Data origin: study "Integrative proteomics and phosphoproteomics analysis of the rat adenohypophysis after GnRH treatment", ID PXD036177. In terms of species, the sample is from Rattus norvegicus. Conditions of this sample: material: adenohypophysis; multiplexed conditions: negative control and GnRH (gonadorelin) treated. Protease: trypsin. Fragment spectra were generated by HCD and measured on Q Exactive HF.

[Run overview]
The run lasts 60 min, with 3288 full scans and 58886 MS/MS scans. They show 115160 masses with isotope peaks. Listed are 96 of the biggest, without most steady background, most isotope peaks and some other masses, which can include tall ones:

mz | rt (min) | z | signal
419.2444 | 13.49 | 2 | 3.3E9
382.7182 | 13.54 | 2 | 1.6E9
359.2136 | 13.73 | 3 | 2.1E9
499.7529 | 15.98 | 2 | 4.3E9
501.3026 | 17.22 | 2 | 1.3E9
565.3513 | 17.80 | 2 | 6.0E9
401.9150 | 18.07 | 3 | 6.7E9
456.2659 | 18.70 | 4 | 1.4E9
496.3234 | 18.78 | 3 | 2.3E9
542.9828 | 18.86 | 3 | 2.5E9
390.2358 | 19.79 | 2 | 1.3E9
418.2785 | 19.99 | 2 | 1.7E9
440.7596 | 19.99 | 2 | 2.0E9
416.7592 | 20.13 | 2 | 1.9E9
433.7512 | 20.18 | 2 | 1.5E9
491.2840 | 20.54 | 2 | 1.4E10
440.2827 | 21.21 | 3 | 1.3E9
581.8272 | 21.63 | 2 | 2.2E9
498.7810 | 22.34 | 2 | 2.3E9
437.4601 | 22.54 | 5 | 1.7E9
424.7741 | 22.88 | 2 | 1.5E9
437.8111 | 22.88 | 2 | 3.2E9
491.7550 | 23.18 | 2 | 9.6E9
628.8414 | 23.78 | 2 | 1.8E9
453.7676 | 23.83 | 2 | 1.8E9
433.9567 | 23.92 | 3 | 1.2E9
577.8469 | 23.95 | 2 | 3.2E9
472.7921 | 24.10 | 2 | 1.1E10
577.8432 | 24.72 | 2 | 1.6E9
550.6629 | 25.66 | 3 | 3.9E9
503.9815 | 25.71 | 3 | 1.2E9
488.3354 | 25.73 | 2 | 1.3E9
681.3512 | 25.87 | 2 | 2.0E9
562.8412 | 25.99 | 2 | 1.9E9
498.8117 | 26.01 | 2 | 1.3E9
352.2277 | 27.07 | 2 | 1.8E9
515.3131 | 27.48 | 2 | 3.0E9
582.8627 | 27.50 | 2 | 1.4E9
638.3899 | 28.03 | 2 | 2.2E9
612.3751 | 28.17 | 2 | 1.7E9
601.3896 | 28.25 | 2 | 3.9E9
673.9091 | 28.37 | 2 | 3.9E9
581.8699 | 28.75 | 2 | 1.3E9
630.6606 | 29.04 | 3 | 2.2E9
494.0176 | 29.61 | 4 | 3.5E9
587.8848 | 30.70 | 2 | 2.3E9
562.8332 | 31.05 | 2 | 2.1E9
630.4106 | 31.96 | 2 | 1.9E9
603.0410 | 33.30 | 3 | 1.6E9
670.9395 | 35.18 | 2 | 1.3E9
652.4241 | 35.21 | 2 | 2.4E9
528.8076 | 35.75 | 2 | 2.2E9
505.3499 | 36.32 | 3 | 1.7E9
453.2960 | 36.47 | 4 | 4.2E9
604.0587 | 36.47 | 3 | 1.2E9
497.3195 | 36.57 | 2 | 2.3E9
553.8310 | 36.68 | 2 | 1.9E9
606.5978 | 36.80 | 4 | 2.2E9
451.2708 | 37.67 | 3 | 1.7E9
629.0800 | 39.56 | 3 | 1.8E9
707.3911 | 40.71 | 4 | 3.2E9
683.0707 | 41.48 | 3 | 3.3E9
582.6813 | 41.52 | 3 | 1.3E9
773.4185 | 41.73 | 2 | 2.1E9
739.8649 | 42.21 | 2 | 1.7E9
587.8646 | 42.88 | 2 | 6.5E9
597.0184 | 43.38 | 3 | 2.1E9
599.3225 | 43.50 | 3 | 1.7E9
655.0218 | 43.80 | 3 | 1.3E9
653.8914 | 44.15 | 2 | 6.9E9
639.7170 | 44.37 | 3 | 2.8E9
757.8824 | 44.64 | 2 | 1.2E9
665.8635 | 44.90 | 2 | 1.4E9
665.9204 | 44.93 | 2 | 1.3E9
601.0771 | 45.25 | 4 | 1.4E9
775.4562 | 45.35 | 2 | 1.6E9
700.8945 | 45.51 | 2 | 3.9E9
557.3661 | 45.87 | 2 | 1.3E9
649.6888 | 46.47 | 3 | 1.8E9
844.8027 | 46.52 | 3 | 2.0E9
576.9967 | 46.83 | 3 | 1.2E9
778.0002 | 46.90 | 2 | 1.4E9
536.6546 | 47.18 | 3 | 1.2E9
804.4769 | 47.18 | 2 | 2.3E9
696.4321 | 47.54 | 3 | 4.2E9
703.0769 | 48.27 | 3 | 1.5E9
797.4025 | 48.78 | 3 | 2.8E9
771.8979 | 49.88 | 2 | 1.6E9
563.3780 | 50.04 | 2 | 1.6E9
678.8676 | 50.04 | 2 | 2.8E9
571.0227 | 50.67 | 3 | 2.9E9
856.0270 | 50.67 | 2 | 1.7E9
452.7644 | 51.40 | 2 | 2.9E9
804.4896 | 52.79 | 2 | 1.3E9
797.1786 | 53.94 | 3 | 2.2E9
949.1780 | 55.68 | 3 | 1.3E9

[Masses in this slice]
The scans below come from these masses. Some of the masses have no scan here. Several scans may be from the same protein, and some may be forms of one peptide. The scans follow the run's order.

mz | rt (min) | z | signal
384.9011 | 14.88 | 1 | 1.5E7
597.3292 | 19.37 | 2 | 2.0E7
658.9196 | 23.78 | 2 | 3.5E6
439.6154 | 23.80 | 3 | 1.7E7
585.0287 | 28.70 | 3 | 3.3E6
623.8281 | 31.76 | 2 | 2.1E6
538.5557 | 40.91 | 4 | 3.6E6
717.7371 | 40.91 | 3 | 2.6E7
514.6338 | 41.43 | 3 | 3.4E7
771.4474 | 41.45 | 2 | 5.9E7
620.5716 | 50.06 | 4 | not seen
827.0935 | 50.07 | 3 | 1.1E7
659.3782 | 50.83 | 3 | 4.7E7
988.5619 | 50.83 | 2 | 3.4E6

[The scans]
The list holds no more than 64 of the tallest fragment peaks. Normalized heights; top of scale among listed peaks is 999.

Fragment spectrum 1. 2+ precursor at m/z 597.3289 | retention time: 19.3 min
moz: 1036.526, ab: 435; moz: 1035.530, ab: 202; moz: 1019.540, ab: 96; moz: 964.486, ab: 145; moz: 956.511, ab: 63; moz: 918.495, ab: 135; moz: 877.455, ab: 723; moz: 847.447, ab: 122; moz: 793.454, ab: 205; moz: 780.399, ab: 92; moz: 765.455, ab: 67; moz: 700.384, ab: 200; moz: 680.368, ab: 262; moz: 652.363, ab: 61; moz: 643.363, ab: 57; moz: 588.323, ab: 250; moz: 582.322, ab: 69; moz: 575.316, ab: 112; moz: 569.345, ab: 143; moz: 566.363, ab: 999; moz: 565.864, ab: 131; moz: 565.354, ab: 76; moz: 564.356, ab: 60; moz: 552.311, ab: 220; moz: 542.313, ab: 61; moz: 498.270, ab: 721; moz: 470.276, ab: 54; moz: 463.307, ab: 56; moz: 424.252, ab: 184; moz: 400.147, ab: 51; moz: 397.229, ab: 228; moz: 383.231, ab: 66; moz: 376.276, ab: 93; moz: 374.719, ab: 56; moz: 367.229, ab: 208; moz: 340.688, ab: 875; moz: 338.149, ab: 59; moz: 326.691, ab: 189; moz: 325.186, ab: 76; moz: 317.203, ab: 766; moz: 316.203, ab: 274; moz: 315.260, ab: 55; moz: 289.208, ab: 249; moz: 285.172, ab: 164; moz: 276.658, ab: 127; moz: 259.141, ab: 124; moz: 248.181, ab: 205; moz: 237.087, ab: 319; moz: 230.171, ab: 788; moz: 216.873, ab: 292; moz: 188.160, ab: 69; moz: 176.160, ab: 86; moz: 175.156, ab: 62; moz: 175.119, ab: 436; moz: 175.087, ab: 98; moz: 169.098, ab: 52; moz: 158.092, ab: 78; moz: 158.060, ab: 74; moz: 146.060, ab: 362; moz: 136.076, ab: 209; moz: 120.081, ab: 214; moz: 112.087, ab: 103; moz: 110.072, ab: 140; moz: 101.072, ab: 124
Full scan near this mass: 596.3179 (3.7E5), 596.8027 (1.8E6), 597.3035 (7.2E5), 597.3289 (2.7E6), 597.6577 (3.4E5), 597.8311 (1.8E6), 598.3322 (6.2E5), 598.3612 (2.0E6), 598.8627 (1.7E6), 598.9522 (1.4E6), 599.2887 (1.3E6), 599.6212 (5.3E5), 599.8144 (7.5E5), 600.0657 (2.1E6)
Assignment: [TMT6plex]-SPGATGFATR (0.99)
Source protein: HCLS1-binding protein 3 (RGD1311331_predicted, A6HAL7)
Labelled peaks: 112.087 [immonium R-NH3], 120.081 [immonium F], 158.092 [y_1-NH3], 175.119 [y_1], 230.171 [whole tag], 259.141 [y_2-NH3], 289.208 [a_1], 317.203 [b_1], 542.313 [b_4], 588.323 [prec-H2O++], 643.363 [b_5], 700.384 [b_6], 780.399 [y_8], 847.447 [b_7], 877.455 [y_9], 918.495 [b_8], 1019.540 [b_9]

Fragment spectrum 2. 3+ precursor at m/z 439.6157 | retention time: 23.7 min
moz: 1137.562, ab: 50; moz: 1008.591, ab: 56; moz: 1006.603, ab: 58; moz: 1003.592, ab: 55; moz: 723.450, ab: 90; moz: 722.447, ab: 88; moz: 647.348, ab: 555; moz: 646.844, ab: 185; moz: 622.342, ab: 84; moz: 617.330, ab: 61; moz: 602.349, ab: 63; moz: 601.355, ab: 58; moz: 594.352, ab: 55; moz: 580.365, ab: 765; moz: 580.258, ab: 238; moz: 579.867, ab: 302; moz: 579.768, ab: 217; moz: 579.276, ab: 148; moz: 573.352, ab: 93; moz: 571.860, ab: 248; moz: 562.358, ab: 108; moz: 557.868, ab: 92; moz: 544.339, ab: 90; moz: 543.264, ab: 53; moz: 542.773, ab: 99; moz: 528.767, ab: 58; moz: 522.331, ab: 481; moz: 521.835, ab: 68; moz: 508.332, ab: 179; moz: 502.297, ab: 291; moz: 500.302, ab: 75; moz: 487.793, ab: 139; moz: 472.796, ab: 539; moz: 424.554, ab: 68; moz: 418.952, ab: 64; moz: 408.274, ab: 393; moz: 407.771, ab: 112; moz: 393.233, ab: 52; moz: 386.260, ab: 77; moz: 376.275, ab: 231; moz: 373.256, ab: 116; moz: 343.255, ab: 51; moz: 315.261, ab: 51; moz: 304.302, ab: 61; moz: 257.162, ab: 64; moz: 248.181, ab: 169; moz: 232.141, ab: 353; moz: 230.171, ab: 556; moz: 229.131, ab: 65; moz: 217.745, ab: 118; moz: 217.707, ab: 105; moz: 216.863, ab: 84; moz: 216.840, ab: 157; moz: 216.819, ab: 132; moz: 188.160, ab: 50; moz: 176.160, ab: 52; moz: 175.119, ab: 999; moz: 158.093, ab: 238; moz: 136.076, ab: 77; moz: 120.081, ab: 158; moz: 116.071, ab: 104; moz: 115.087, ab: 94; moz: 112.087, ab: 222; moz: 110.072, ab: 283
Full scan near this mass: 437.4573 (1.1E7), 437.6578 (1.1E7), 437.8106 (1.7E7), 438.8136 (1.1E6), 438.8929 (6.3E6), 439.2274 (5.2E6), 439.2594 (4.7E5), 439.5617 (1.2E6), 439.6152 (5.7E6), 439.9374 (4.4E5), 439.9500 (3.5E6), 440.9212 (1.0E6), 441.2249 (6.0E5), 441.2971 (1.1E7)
Assignment: [TMT6plex]-LK[TMT6plex]DEVVR (0.99)
Source protein: Structural maintenance of chromosomes protein 1A (Smc1a, Q9Z1M9)
Labelled peaks: 112.087 [immonium R-NH3], 158.093 [y_1-NH3], 175.119 [y_1], 230.171 [whole tag], 257.162 [y_2-NH3], 315.261 [a_1], 343.255 [b_1], 373.256 [y_3], 408.274 [b_3++], 472.796 [b_4++], 487.793 [y_6++], 502.297 [y_4], 522.331 [b_5++], 571.860 [b_6++], 617.330 [y_5]

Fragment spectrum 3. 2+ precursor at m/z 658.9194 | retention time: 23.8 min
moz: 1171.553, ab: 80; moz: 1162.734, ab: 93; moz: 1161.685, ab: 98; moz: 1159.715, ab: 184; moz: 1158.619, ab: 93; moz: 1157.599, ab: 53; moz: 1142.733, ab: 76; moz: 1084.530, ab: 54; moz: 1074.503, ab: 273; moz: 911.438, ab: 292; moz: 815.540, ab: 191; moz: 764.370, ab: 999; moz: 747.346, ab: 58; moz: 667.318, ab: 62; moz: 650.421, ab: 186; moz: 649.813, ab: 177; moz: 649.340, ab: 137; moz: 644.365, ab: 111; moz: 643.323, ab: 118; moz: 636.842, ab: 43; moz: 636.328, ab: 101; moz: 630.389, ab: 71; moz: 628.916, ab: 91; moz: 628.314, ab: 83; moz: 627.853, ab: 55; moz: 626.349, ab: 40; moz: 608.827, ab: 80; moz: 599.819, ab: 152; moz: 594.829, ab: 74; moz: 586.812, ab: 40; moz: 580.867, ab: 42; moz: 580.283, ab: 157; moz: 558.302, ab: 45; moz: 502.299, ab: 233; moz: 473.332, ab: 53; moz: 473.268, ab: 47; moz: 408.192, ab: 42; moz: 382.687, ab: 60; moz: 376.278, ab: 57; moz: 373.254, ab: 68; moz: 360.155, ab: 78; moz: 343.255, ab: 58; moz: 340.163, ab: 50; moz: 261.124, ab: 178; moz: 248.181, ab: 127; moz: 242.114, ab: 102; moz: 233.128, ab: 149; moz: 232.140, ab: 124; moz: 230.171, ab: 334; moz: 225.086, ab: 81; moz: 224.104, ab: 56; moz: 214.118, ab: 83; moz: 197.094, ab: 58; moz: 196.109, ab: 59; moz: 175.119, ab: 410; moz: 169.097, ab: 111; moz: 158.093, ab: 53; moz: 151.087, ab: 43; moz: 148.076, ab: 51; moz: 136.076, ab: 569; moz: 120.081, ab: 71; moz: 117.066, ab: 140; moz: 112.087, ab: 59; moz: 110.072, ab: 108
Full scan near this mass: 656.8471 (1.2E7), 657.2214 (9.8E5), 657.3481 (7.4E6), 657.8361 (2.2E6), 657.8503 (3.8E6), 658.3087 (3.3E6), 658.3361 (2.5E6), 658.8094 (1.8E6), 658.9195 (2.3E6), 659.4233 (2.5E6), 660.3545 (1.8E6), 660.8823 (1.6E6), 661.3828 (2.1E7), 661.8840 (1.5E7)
The same neutral mass as scan 2, at another charge and at about the same time. Shared peaks include that scan's b_1, y_1, y_3 and y_4.
Assignment: [TMT6plex]-LK[TMT6plex]DEVVR (0.90)
Source protein: Structural maintenance of chromosomes protein 1A (Smc1a, Q9Z1M9)
Labelled peaks: 112.087 [immonium R-NH3], 158.093 [y_1-NH3], 175.119 [y_1], 230.171 [whole tag], 343.255 [b_1], 373.254 [y_3], 502.299 [y_4], 815.540 [b_3]

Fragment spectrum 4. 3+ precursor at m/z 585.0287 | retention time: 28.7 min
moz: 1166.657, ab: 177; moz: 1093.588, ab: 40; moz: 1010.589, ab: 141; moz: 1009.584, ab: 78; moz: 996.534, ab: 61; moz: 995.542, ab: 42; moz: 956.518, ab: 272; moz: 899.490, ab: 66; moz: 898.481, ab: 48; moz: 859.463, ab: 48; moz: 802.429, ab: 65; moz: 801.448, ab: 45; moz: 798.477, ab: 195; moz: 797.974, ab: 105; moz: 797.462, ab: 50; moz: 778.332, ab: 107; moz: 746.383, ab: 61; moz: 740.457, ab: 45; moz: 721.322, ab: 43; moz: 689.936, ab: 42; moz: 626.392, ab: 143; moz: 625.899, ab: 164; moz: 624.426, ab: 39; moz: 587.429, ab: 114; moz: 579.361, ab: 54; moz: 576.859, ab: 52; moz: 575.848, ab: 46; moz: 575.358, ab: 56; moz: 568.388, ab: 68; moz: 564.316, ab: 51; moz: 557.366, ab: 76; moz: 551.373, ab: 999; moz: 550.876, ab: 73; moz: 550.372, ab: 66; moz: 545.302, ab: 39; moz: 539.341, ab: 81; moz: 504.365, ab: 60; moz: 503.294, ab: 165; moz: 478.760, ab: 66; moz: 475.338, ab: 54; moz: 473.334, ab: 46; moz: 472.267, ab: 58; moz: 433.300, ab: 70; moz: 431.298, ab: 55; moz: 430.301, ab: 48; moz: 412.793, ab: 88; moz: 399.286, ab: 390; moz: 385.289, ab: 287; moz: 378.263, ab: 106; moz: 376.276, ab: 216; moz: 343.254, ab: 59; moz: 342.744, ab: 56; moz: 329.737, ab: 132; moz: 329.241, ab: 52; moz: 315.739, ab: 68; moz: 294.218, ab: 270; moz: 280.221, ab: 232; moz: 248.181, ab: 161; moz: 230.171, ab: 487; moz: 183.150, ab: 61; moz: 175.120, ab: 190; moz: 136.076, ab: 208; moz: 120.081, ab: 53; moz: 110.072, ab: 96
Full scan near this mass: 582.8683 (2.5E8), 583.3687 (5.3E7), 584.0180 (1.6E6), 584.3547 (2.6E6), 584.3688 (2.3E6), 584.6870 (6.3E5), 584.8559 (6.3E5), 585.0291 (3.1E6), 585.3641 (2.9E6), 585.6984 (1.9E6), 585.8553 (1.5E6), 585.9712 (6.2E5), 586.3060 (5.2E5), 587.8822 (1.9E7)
Assignment: [TMT6plex]-K[TMT6plex]PIPLQDQTVR (0.99)
Source protein: G patch domain containing 1 (Gpatch1, A0ABK0L2T3)
Labelled peaks: 175.120 [y_1], 230.171 [whole tag], 294.218 [b_1++], 342.744 [b_2++], 399.286 [b_3++], 478.760 [y_8++], 503.294 [y_4], 568.388 [b_6++], 579.361 [prec-NH3+++], 587.429 [b_1], 625.899 [b_7++], 689.936 [b_8++], 740.457 [b_9++], 746.383 [y_6], 859.463 [y_7], 956.518 [y_8], 1166.657 [y_10]

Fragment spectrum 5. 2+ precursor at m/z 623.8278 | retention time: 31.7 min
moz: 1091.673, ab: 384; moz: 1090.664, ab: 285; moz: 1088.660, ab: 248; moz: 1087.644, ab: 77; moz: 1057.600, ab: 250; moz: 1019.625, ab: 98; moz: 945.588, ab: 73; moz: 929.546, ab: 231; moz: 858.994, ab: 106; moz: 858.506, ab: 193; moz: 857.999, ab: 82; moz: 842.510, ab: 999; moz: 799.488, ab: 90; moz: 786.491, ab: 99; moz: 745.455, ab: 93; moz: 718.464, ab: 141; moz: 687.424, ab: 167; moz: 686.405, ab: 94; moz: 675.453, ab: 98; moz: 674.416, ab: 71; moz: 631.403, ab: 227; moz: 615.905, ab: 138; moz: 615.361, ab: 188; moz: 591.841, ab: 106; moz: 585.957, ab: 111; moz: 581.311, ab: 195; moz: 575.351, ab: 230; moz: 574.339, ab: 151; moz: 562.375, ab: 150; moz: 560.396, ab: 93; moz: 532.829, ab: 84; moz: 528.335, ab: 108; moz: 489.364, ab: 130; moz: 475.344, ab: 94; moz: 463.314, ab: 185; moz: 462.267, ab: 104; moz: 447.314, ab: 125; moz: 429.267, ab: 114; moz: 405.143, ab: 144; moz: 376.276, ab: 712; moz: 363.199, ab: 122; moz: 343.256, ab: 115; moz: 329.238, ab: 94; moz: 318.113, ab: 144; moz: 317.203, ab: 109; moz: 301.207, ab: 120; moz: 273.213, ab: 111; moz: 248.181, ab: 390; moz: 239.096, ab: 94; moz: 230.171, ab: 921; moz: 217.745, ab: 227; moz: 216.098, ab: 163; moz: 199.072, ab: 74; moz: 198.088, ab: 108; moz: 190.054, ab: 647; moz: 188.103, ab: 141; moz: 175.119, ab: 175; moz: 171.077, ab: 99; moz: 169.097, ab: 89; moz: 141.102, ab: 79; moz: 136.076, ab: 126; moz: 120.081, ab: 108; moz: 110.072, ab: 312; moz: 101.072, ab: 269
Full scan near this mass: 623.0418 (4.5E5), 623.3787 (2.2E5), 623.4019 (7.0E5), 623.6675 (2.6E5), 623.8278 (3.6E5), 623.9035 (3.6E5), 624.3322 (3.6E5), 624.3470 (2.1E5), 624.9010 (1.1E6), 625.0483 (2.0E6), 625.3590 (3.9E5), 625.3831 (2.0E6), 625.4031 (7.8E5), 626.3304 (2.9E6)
Assignment: [Acetyl]-M[Oxidation]QSPAVLVTSR (0.99)
Source protein: HCLS1-binding protein 3 (RGD1311331_predicted, A6HAL7)
Labelled peaks: 101.072 [immonium Q], 175.119 [y_1], 190.054 [b_1], 318.113 [b_2], 363.199 [y_3], 405.143 [b_3], 462.267 [y_4], 575.351 [y_5], 674.416 [y_6], 745.455 [y_7], 842.510 [y_8], 929.546 [y_9], 1057.600 [y_10]

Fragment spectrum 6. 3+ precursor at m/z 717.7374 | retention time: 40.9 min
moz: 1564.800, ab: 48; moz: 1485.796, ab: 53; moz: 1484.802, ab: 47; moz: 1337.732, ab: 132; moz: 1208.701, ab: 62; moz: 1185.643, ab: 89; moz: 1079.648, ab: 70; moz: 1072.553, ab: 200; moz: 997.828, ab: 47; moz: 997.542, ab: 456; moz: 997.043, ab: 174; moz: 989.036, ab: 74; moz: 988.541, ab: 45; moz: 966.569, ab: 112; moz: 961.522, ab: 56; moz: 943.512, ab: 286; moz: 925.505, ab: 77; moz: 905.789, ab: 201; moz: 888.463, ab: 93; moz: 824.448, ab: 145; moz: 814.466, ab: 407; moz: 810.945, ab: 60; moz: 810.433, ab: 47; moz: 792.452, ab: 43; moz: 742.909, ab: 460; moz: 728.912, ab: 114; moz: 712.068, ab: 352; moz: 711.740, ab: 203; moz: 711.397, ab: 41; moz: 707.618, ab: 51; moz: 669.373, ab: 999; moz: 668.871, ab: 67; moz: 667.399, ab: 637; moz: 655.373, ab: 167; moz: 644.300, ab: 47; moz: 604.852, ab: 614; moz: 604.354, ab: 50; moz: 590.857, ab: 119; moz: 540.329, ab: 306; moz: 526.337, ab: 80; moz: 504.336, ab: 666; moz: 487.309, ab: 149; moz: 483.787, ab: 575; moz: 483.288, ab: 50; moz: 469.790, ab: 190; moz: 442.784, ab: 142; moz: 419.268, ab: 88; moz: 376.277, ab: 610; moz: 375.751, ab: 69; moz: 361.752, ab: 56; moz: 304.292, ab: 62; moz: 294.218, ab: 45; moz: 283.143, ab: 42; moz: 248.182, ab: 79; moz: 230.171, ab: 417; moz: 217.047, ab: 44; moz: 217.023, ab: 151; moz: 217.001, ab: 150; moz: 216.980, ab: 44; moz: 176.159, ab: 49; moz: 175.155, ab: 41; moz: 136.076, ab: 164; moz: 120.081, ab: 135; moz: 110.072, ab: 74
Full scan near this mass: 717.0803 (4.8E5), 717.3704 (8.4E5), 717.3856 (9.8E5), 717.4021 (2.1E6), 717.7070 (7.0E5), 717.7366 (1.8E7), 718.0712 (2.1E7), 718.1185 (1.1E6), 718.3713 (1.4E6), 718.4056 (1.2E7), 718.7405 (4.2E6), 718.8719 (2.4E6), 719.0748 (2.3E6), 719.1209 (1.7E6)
Assignment: [TMT6plex]-K[TMT6plex]YSEIEEFYQK[TMT6plex] (0.99)
Source protein: HCLS1-binding protein 3 (RGD1311331_predicted, A6HAL7)
Labelled peaks: 120.081 [immonium F], 136.076 [immonium Y], 230.171 [whole tag], 294.218 [b_1++], 375.751 [b_2++], 376.277 [y_1], 419.268 [b_3++], 483.787 [b_4++], 487.309 [y_2-NH3], 504.336 [y_2], 540.329 [b_5++], 604.852 [b_6++], 667.399 [y_3], 669.373 [b_7++], 711.740 [prec-H2O+++], 712.068 [prec-NH3+++], 742.909 [b_8++], 814.466 [y_4], 824.448 [b_9++], 888.463 [b_10++], 925.505 [y_5-H2O], 943.512 [y_5], 966.569 [b_4], 1072.553 [y_6], 1079.648 [b_5], 1185.643 [y_7], 1208.701 [b_6], 1337.732 [b_7], 1484.802 [b_8], 1485.796 [b_8 13C]

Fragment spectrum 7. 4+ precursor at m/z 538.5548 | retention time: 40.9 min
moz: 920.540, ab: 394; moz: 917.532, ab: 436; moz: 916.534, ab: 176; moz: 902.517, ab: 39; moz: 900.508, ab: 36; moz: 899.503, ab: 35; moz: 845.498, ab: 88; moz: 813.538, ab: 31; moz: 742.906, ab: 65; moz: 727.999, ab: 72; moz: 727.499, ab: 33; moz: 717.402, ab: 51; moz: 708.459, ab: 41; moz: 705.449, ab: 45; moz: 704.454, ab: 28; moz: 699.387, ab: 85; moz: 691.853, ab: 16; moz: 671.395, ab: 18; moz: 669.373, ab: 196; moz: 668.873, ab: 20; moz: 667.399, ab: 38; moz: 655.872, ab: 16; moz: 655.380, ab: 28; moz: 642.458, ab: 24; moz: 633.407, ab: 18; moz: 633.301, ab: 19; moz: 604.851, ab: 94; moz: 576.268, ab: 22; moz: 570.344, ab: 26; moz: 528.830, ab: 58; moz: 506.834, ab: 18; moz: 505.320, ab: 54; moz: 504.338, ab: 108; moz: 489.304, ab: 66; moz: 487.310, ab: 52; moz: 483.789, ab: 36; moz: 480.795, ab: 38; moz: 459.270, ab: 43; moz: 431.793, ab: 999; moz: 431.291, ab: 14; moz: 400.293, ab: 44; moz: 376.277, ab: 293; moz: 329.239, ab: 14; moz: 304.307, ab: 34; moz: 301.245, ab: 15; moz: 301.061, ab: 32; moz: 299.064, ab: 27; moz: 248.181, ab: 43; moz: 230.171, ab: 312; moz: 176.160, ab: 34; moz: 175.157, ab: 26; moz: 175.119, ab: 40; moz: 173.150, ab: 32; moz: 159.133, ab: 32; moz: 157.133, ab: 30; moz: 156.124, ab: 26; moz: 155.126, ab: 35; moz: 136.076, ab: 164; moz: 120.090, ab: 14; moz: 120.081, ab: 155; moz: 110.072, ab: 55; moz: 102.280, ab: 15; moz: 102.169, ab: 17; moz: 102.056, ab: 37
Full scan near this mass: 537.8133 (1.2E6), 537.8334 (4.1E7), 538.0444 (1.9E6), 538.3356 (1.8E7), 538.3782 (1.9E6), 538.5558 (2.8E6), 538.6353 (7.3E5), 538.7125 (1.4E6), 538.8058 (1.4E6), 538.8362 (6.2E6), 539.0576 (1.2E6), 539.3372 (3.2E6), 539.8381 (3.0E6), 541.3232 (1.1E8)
The same neutral mass as scan 6, at another charge and at about the same time. Shared peaks include scan 6's b_4++, b_6++, b_7++, b_8++, y_1, y_2 and y_3.
Assignment: [TMT6plex]-K[TMT6plex]YSEIEEFYQK[TMT6plex] (0.99)
Source protein: HCLS1-binding protein 3 (RGD1311331_predicted, A6HAL7)
Labelled peaks: 102.056 [immonium E], 120.081 [immonium F], 136.076 [immonium Y], 230.171 [whole tag], 376.277 [y_1], 483.789 [b_4++], 487.310 [y_2-NH3], 504.338 [y_2], 604.851 [b_6++], 667.399 [y_3], 669.373 [b_7++], 742.906 [b_8++]

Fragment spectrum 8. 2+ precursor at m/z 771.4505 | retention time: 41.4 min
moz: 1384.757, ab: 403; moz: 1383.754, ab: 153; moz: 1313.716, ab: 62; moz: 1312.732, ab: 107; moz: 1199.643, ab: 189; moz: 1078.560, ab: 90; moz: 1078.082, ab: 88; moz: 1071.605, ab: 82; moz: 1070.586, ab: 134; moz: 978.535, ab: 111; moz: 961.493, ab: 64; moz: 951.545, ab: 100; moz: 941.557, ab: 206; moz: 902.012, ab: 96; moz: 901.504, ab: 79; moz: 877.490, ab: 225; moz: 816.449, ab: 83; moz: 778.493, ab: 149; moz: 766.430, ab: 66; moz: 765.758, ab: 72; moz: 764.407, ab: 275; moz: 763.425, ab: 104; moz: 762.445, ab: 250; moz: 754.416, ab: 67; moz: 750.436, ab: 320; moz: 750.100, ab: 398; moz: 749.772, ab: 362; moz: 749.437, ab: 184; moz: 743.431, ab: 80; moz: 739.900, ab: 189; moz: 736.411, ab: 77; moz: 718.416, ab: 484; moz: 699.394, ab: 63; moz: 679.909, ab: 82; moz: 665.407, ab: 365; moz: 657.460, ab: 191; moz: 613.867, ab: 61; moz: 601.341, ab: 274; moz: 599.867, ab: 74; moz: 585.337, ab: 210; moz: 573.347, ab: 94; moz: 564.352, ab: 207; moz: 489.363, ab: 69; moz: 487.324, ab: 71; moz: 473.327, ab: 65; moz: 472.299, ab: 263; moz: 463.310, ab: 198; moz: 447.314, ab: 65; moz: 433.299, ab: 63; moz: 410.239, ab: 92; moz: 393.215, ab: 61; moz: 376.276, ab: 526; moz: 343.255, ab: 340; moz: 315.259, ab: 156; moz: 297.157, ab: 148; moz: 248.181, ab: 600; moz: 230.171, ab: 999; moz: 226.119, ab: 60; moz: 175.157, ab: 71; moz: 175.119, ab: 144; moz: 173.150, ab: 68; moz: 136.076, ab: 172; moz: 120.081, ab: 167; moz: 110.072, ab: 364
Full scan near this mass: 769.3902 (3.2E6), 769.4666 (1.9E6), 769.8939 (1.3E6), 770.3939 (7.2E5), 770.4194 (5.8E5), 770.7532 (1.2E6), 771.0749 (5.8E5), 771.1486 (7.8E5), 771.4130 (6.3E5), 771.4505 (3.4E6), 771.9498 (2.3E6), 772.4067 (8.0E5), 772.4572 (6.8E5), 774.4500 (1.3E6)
Assignment: [TMT6plex]-LEEYITTSK[TMT6plex] (0.99)
Source protein: Structural maintenance of chromosomes protein 1A (Smc1a, Q9Z1M9)
Labelled peaks: 136.076 [immonium Y], 230.171 [whole tag], 315.259 [a_1], 343.255 [b_1], 376.276 [y_1], 463.310 [y_2], 472.299 [b_2], 564.352 [y_3], 573.347 [a_3], 601.341 [b_3], 665.407 [y_4], 736.411 [a_4], 762.445 [prec-H2O++], 764.407 [b_4], 778.493 [y_5], 877.490 [b_5], 941.557 [y_6], 978.535 [b_6], 1070.586 [y_7], 1199.643 [y_8]

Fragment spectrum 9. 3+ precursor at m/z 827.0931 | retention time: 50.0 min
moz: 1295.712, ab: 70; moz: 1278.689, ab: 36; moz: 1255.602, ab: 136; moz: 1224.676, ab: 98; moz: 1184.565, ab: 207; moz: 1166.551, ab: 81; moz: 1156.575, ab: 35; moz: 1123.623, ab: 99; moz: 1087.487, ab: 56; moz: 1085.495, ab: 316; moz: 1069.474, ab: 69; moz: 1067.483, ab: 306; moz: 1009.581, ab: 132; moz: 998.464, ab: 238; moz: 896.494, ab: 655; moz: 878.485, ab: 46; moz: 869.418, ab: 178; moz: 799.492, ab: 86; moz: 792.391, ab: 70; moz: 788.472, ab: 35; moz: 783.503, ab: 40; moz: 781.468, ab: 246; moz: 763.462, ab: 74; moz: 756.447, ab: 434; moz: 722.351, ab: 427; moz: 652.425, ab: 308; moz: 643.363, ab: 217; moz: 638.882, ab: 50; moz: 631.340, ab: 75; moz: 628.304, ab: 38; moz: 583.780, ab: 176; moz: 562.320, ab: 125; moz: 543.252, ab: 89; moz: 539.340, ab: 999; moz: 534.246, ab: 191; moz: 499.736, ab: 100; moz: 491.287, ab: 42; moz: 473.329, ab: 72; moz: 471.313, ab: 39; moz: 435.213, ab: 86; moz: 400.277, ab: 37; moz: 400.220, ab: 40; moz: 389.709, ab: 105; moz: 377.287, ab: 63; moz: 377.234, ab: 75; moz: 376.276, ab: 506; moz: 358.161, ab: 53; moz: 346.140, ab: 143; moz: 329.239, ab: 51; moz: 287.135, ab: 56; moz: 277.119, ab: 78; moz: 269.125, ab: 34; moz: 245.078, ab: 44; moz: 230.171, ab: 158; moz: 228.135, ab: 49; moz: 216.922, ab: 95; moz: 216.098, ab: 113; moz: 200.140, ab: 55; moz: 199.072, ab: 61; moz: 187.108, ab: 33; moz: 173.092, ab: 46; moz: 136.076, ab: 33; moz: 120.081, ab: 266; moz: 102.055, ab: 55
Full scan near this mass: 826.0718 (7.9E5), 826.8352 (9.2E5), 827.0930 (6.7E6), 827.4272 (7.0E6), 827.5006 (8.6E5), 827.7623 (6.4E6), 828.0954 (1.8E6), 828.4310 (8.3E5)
Assignment: [TMT6plex]-FNAC[Carbamidomethyl]FESVATNIDEIYK[TMT6plex] (0.99)
Source protein: Structural maintenance of chromosomes protein 1A (Smc1a, Q9Z1M9)
Labelled peaks: 102.055 [immonium E], 120.081 [immonium F], 136.076 [immonium Y], 173.092 [int. AT], 187.108 [int. SV], 200.140 [int. NI-CO], 216.098 [int. TN], 228.135 [int. NI], 230.171 [whole tag], 245.078 [int. DE], 269.125 [int. ATN-H2O], 277.119 [int. FE], 287.135 [int. ATN], 358.161 [int. IDE], 376.276 [y_1], 400.220 [int. ATNI], 491.287 [b_2], 539.340 [y_2], 562.320 [b_3], 652.425 [y_3], 722.351 [b_4], 763.462 [y_4-H2O], 781.468 [y_4], 869.418 [b_5], 878.485 [y_5-H2O], 896.494 [y_5], 998.464 [b_6], 1009.581 [y_6], 1067.483 [b_7-H2O], 1085.495 [b_7], 1123.623 [y_7], 1156.575 [a_8], 1166.551 [b_8-H2O], 1184.565 [b_8], 1224.676 [y_8], 1255.602 [b_9], 1278.689 [y_9-NH3], 1295.712 [y_9]

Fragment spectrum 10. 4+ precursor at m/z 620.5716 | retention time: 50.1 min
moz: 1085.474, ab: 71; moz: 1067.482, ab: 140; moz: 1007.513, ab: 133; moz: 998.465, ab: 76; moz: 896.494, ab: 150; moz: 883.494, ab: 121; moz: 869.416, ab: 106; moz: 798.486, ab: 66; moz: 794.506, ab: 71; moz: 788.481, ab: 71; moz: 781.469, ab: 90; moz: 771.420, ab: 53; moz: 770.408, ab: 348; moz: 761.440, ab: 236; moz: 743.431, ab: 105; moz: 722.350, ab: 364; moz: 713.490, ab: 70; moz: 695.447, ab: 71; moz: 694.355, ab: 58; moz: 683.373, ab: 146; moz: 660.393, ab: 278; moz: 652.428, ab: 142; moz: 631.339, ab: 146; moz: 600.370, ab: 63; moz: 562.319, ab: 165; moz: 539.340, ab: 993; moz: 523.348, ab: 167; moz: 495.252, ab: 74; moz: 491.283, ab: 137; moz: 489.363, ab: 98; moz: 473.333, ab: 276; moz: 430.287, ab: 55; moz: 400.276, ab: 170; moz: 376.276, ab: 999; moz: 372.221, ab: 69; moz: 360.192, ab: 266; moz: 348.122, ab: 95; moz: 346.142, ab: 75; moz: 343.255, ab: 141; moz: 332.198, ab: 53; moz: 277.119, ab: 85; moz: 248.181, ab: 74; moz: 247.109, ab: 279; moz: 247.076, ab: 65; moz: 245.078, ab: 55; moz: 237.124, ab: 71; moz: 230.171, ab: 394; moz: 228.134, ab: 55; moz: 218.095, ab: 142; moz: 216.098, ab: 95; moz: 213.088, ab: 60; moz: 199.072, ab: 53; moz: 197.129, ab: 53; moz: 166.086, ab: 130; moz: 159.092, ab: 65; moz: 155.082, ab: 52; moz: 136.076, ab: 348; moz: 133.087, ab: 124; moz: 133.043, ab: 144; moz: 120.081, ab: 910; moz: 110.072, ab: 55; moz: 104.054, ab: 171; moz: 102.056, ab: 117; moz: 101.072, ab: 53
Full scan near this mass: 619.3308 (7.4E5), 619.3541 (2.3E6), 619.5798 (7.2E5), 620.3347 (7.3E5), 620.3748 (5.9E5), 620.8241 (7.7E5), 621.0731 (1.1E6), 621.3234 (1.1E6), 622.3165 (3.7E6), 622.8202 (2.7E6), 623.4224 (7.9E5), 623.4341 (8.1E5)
Same neutral mass as scan 9, at another charge and at about the same time. Recurring here: that scan's b_4, b_5, b_6, y_1, y_2, y_3, y_4 and y_5.
Assignment: [TMT6plex]-FNAC[Carbamidomethyl]FESVATNIDEIYK[TMT6plex] (0.99)
Source protein: Structural maintenance of chromosomes protein 1A (Smc1a, Q9Z1M9)
Labelled peaks: 102.056 [immonium E], 120.081 [immonium F], 133.043 [immonium C(cam)], 136.076 [immonium Y], 216.098 [int. TN], 228.134 [int. NI], 230.171 [whole tag], 245.078 [int. DE], 277.119 [int. FE], 376.276 [y_1], 491.283 [b_2], 539.340 [y_2], 562.319 [b_3], 652.428 [y_3], 694.355 [a_4], 722.350 [b_4], 781.469 [y_4], 869.416 [b_5], 896.494 [y_5], 998.465 [b_6], 1067.482 [b_7-H2O]

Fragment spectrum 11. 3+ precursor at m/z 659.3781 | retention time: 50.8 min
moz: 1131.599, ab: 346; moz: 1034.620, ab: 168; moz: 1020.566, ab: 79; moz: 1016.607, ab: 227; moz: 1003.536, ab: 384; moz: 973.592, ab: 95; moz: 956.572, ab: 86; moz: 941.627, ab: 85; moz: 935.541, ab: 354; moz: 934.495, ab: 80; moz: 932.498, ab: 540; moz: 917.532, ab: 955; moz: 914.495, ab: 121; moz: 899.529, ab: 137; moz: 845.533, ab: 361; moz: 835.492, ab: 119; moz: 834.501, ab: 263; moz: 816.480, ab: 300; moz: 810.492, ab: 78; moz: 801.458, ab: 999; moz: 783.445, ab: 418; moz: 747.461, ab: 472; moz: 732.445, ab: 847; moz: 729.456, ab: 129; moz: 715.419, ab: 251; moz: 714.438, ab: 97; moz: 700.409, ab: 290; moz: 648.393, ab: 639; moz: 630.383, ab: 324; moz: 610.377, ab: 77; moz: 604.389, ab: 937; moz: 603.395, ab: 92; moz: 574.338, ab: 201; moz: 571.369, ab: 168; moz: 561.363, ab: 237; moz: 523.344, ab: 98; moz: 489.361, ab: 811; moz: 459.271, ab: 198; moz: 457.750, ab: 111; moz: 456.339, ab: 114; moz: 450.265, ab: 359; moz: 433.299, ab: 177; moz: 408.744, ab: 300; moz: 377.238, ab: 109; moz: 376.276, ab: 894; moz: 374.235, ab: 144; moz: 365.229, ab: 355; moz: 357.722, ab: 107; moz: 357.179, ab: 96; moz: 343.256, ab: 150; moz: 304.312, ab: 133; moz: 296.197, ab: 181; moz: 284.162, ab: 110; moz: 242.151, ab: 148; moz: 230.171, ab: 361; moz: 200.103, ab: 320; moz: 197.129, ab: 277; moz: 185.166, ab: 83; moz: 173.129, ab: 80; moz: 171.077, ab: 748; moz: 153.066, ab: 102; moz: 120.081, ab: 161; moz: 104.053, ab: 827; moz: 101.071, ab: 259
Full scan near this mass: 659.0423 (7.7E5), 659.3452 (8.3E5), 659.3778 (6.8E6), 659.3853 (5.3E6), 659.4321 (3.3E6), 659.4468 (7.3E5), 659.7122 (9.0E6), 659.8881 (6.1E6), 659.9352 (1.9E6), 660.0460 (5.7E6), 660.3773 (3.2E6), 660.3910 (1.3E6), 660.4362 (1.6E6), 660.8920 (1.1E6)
Assignment: [TMT6plex]-IIDETMAQLQDLK[TMT6plex] (0.99)
Source protein: Structural maintenance of chromosomes protein 1A (Smc1a, Q9Z1M9)
Labelled peaks: 101.071 [immonium Q], 104.053 [immonium M], 200.103 [int. AQ], 230.171 [whole tag], 242.151 [int. QL], 343.256 [b_1], 357.179 [int. LQD], 357.722 [y_4-H2O++], 376.276 [y_1], 456.339 [b_2], 489.361 [y_2], 571.369 [b_3], 604.389 [y_3], 700.409 [b_4], 714.438 [y_4-H2O], 715.419 [y_4-NH3], 732.445 [y_4], 783.445 [b_5-H2O], 801.458 [b_5], 845.533 [y_5], 914.495 [b_6-H2O], 932.498 [b_6], 956.572 [y_6-NH3], 973.592 [y_6], 1003.536 [b_7], 1131.599 [b_8]

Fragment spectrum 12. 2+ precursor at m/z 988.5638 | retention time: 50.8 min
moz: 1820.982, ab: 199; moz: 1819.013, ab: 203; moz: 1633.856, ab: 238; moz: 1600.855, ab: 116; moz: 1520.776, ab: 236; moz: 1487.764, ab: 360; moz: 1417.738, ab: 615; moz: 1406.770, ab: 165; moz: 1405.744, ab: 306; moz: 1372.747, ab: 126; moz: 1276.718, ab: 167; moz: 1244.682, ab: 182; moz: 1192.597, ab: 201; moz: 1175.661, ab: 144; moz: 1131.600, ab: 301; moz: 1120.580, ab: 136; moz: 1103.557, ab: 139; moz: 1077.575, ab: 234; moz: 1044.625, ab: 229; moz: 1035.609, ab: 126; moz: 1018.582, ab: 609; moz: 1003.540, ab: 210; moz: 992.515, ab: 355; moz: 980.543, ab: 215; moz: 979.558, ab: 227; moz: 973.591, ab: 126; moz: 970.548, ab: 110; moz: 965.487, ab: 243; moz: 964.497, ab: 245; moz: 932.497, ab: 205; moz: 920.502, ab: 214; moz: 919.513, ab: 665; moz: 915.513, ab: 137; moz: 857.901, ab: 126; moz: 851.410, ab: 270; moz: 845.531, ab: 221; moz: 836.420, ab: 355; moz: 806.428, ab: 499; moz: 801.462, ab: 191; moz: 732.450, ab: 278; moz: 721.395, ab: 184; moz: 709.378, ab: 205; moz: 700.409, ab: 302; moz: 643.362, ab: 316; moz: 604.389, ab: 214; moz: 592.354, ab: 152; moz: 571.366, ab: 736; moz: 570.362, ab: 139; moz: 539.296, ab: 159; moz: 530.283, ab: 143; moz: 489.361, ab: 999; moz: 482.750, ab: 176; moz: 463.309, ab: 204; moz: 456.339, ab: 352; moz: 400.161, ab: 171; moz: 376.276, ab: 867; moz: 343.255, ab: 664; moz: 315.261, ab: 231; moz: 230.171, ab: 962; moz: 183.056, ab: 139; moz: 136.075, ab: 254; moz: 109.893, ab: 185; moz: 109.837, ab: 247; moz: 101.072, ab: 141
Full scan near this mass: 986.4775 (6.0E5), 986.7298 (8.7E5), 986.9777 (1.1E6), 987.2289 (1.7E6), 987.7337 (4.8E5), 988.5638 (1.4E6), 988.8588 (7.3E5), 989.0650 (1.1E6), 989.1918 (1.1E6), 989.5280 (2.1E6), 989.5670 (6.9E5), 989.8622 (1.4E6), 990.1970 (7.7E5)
Same neutral mass as scan 11, in a different charge state and at about the same time. Recurring here: scan 11's b_7, b_8, y_1, y_2, y_3, y_4, y_5 and y_6.
Assignment: [TMT6plex]-IIDETMAQLQDLK[TMT6plex] (0.99)
Source protein: Structural maintenance of chromosomes protein 1A (Smc1a, Q9Z1M9)
Labelled peaks: 101.072 [immonium Q], 230.171 [whole tag], 315.261 [a_1], 343.255 [b_1], 376.276 [y_1], 456.339 [b_2], 489.361 [y_2], 571.366 [b_3], 604.389 [y_3], 700.409 [b_4], 732.450 [y_4], 801.462 [b_5], 845.531 [y_5], 932.497 [b_6], 973.591 [y_6], 979.558 [prec-H2O++], 1003.540 [b_7], 1044.625 [y_7], 1131.600 [b_8], 1175.661 [y_8], 1244.682 [b_9], 1276.718 [y_9], 1372.747 [b_10], 1405.744 [y_10], 1487.764 [b_11], 1520.776 [y_11], 1600.855 [b_12], 1633.856 [y_12]

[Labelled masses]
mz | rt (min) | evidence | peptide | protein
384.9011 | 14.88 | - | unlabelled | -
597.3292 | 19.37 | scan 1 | [TMT6plex]-SPGATGFATR | HCLS1-binding protein 3 (A6HAL7)
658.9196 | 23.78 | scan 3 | [TMT6plex]-LK[TMT6plex]DEVVR | Smc1a
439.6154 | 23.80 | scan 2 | [TMT6plex]-LK[TMT6plex]DEVVR | Smc1a
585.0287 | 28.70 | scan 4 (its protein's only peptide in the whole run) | [TMT6plex]-K[TMT6plex]PIPLQDQTVR | Gpatch1 (rests on one peptide)
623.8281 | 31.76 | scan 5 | [Acetyl]-M[Oxidation]QSPAVLVTSR | HCLS1-binding protein 3 (A6HAL7)
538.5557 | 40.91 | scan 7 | [TMT6plex]-K[TMT6plex]YSEIEEFYQK[TMT6plex] | HCLS1-binding protein 3 (A6HAL7)
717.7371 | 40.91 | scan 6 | [TMT6plex]-K[TMT6plex]YSEIEEFYQK[TMT6plex] | HCLS1-binding protein 3 (A6HAL7)
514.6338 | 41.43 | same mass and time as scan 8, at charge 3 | [TMT6plex]-LEEYITTSK[TMT6plex] | Smc1a
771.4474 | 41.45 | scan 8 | [TMT6plex]-LEEYITTSK[TMT6plex] | Smc1a
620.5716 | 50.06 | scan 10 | [TMT6plex]-FNAC[Carbamidomethyl]FESVATNIDEIYK[TMT6plex] | Smc1a
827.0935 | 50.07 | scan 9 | [TMT6plex]-FNAC[Carbamidomethyl]FESVATNIDEIYK[TMT6plex] | Smc1a
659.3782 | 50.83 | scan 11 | [TMT6plex]-IIDETMAQLQDLK[TMT6plex] | Smc1a
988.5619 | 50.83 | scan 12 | [TMT6plex]-IIDETMAQLQDLK[TMT6plex] | Smc1a

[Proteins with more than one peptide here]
- Scans 1, 5, 6 and 7: 3 peptides of HCLS1-binding protein 3 (RGD1311331_predicted, A6HAL7). These scans cover residues 1-11, 70-80 and 139-148 of its 395 residues.
- Scans 2, 3, 8, 9, 10, 11 and 12: 4 peptides of Structural maintenance of chromosomes protein 1A (Smc1a, Q9Z1M9). These scans cover residues 212-218, 438-446, 862-874 and 1070-1086 of its 1233 residues.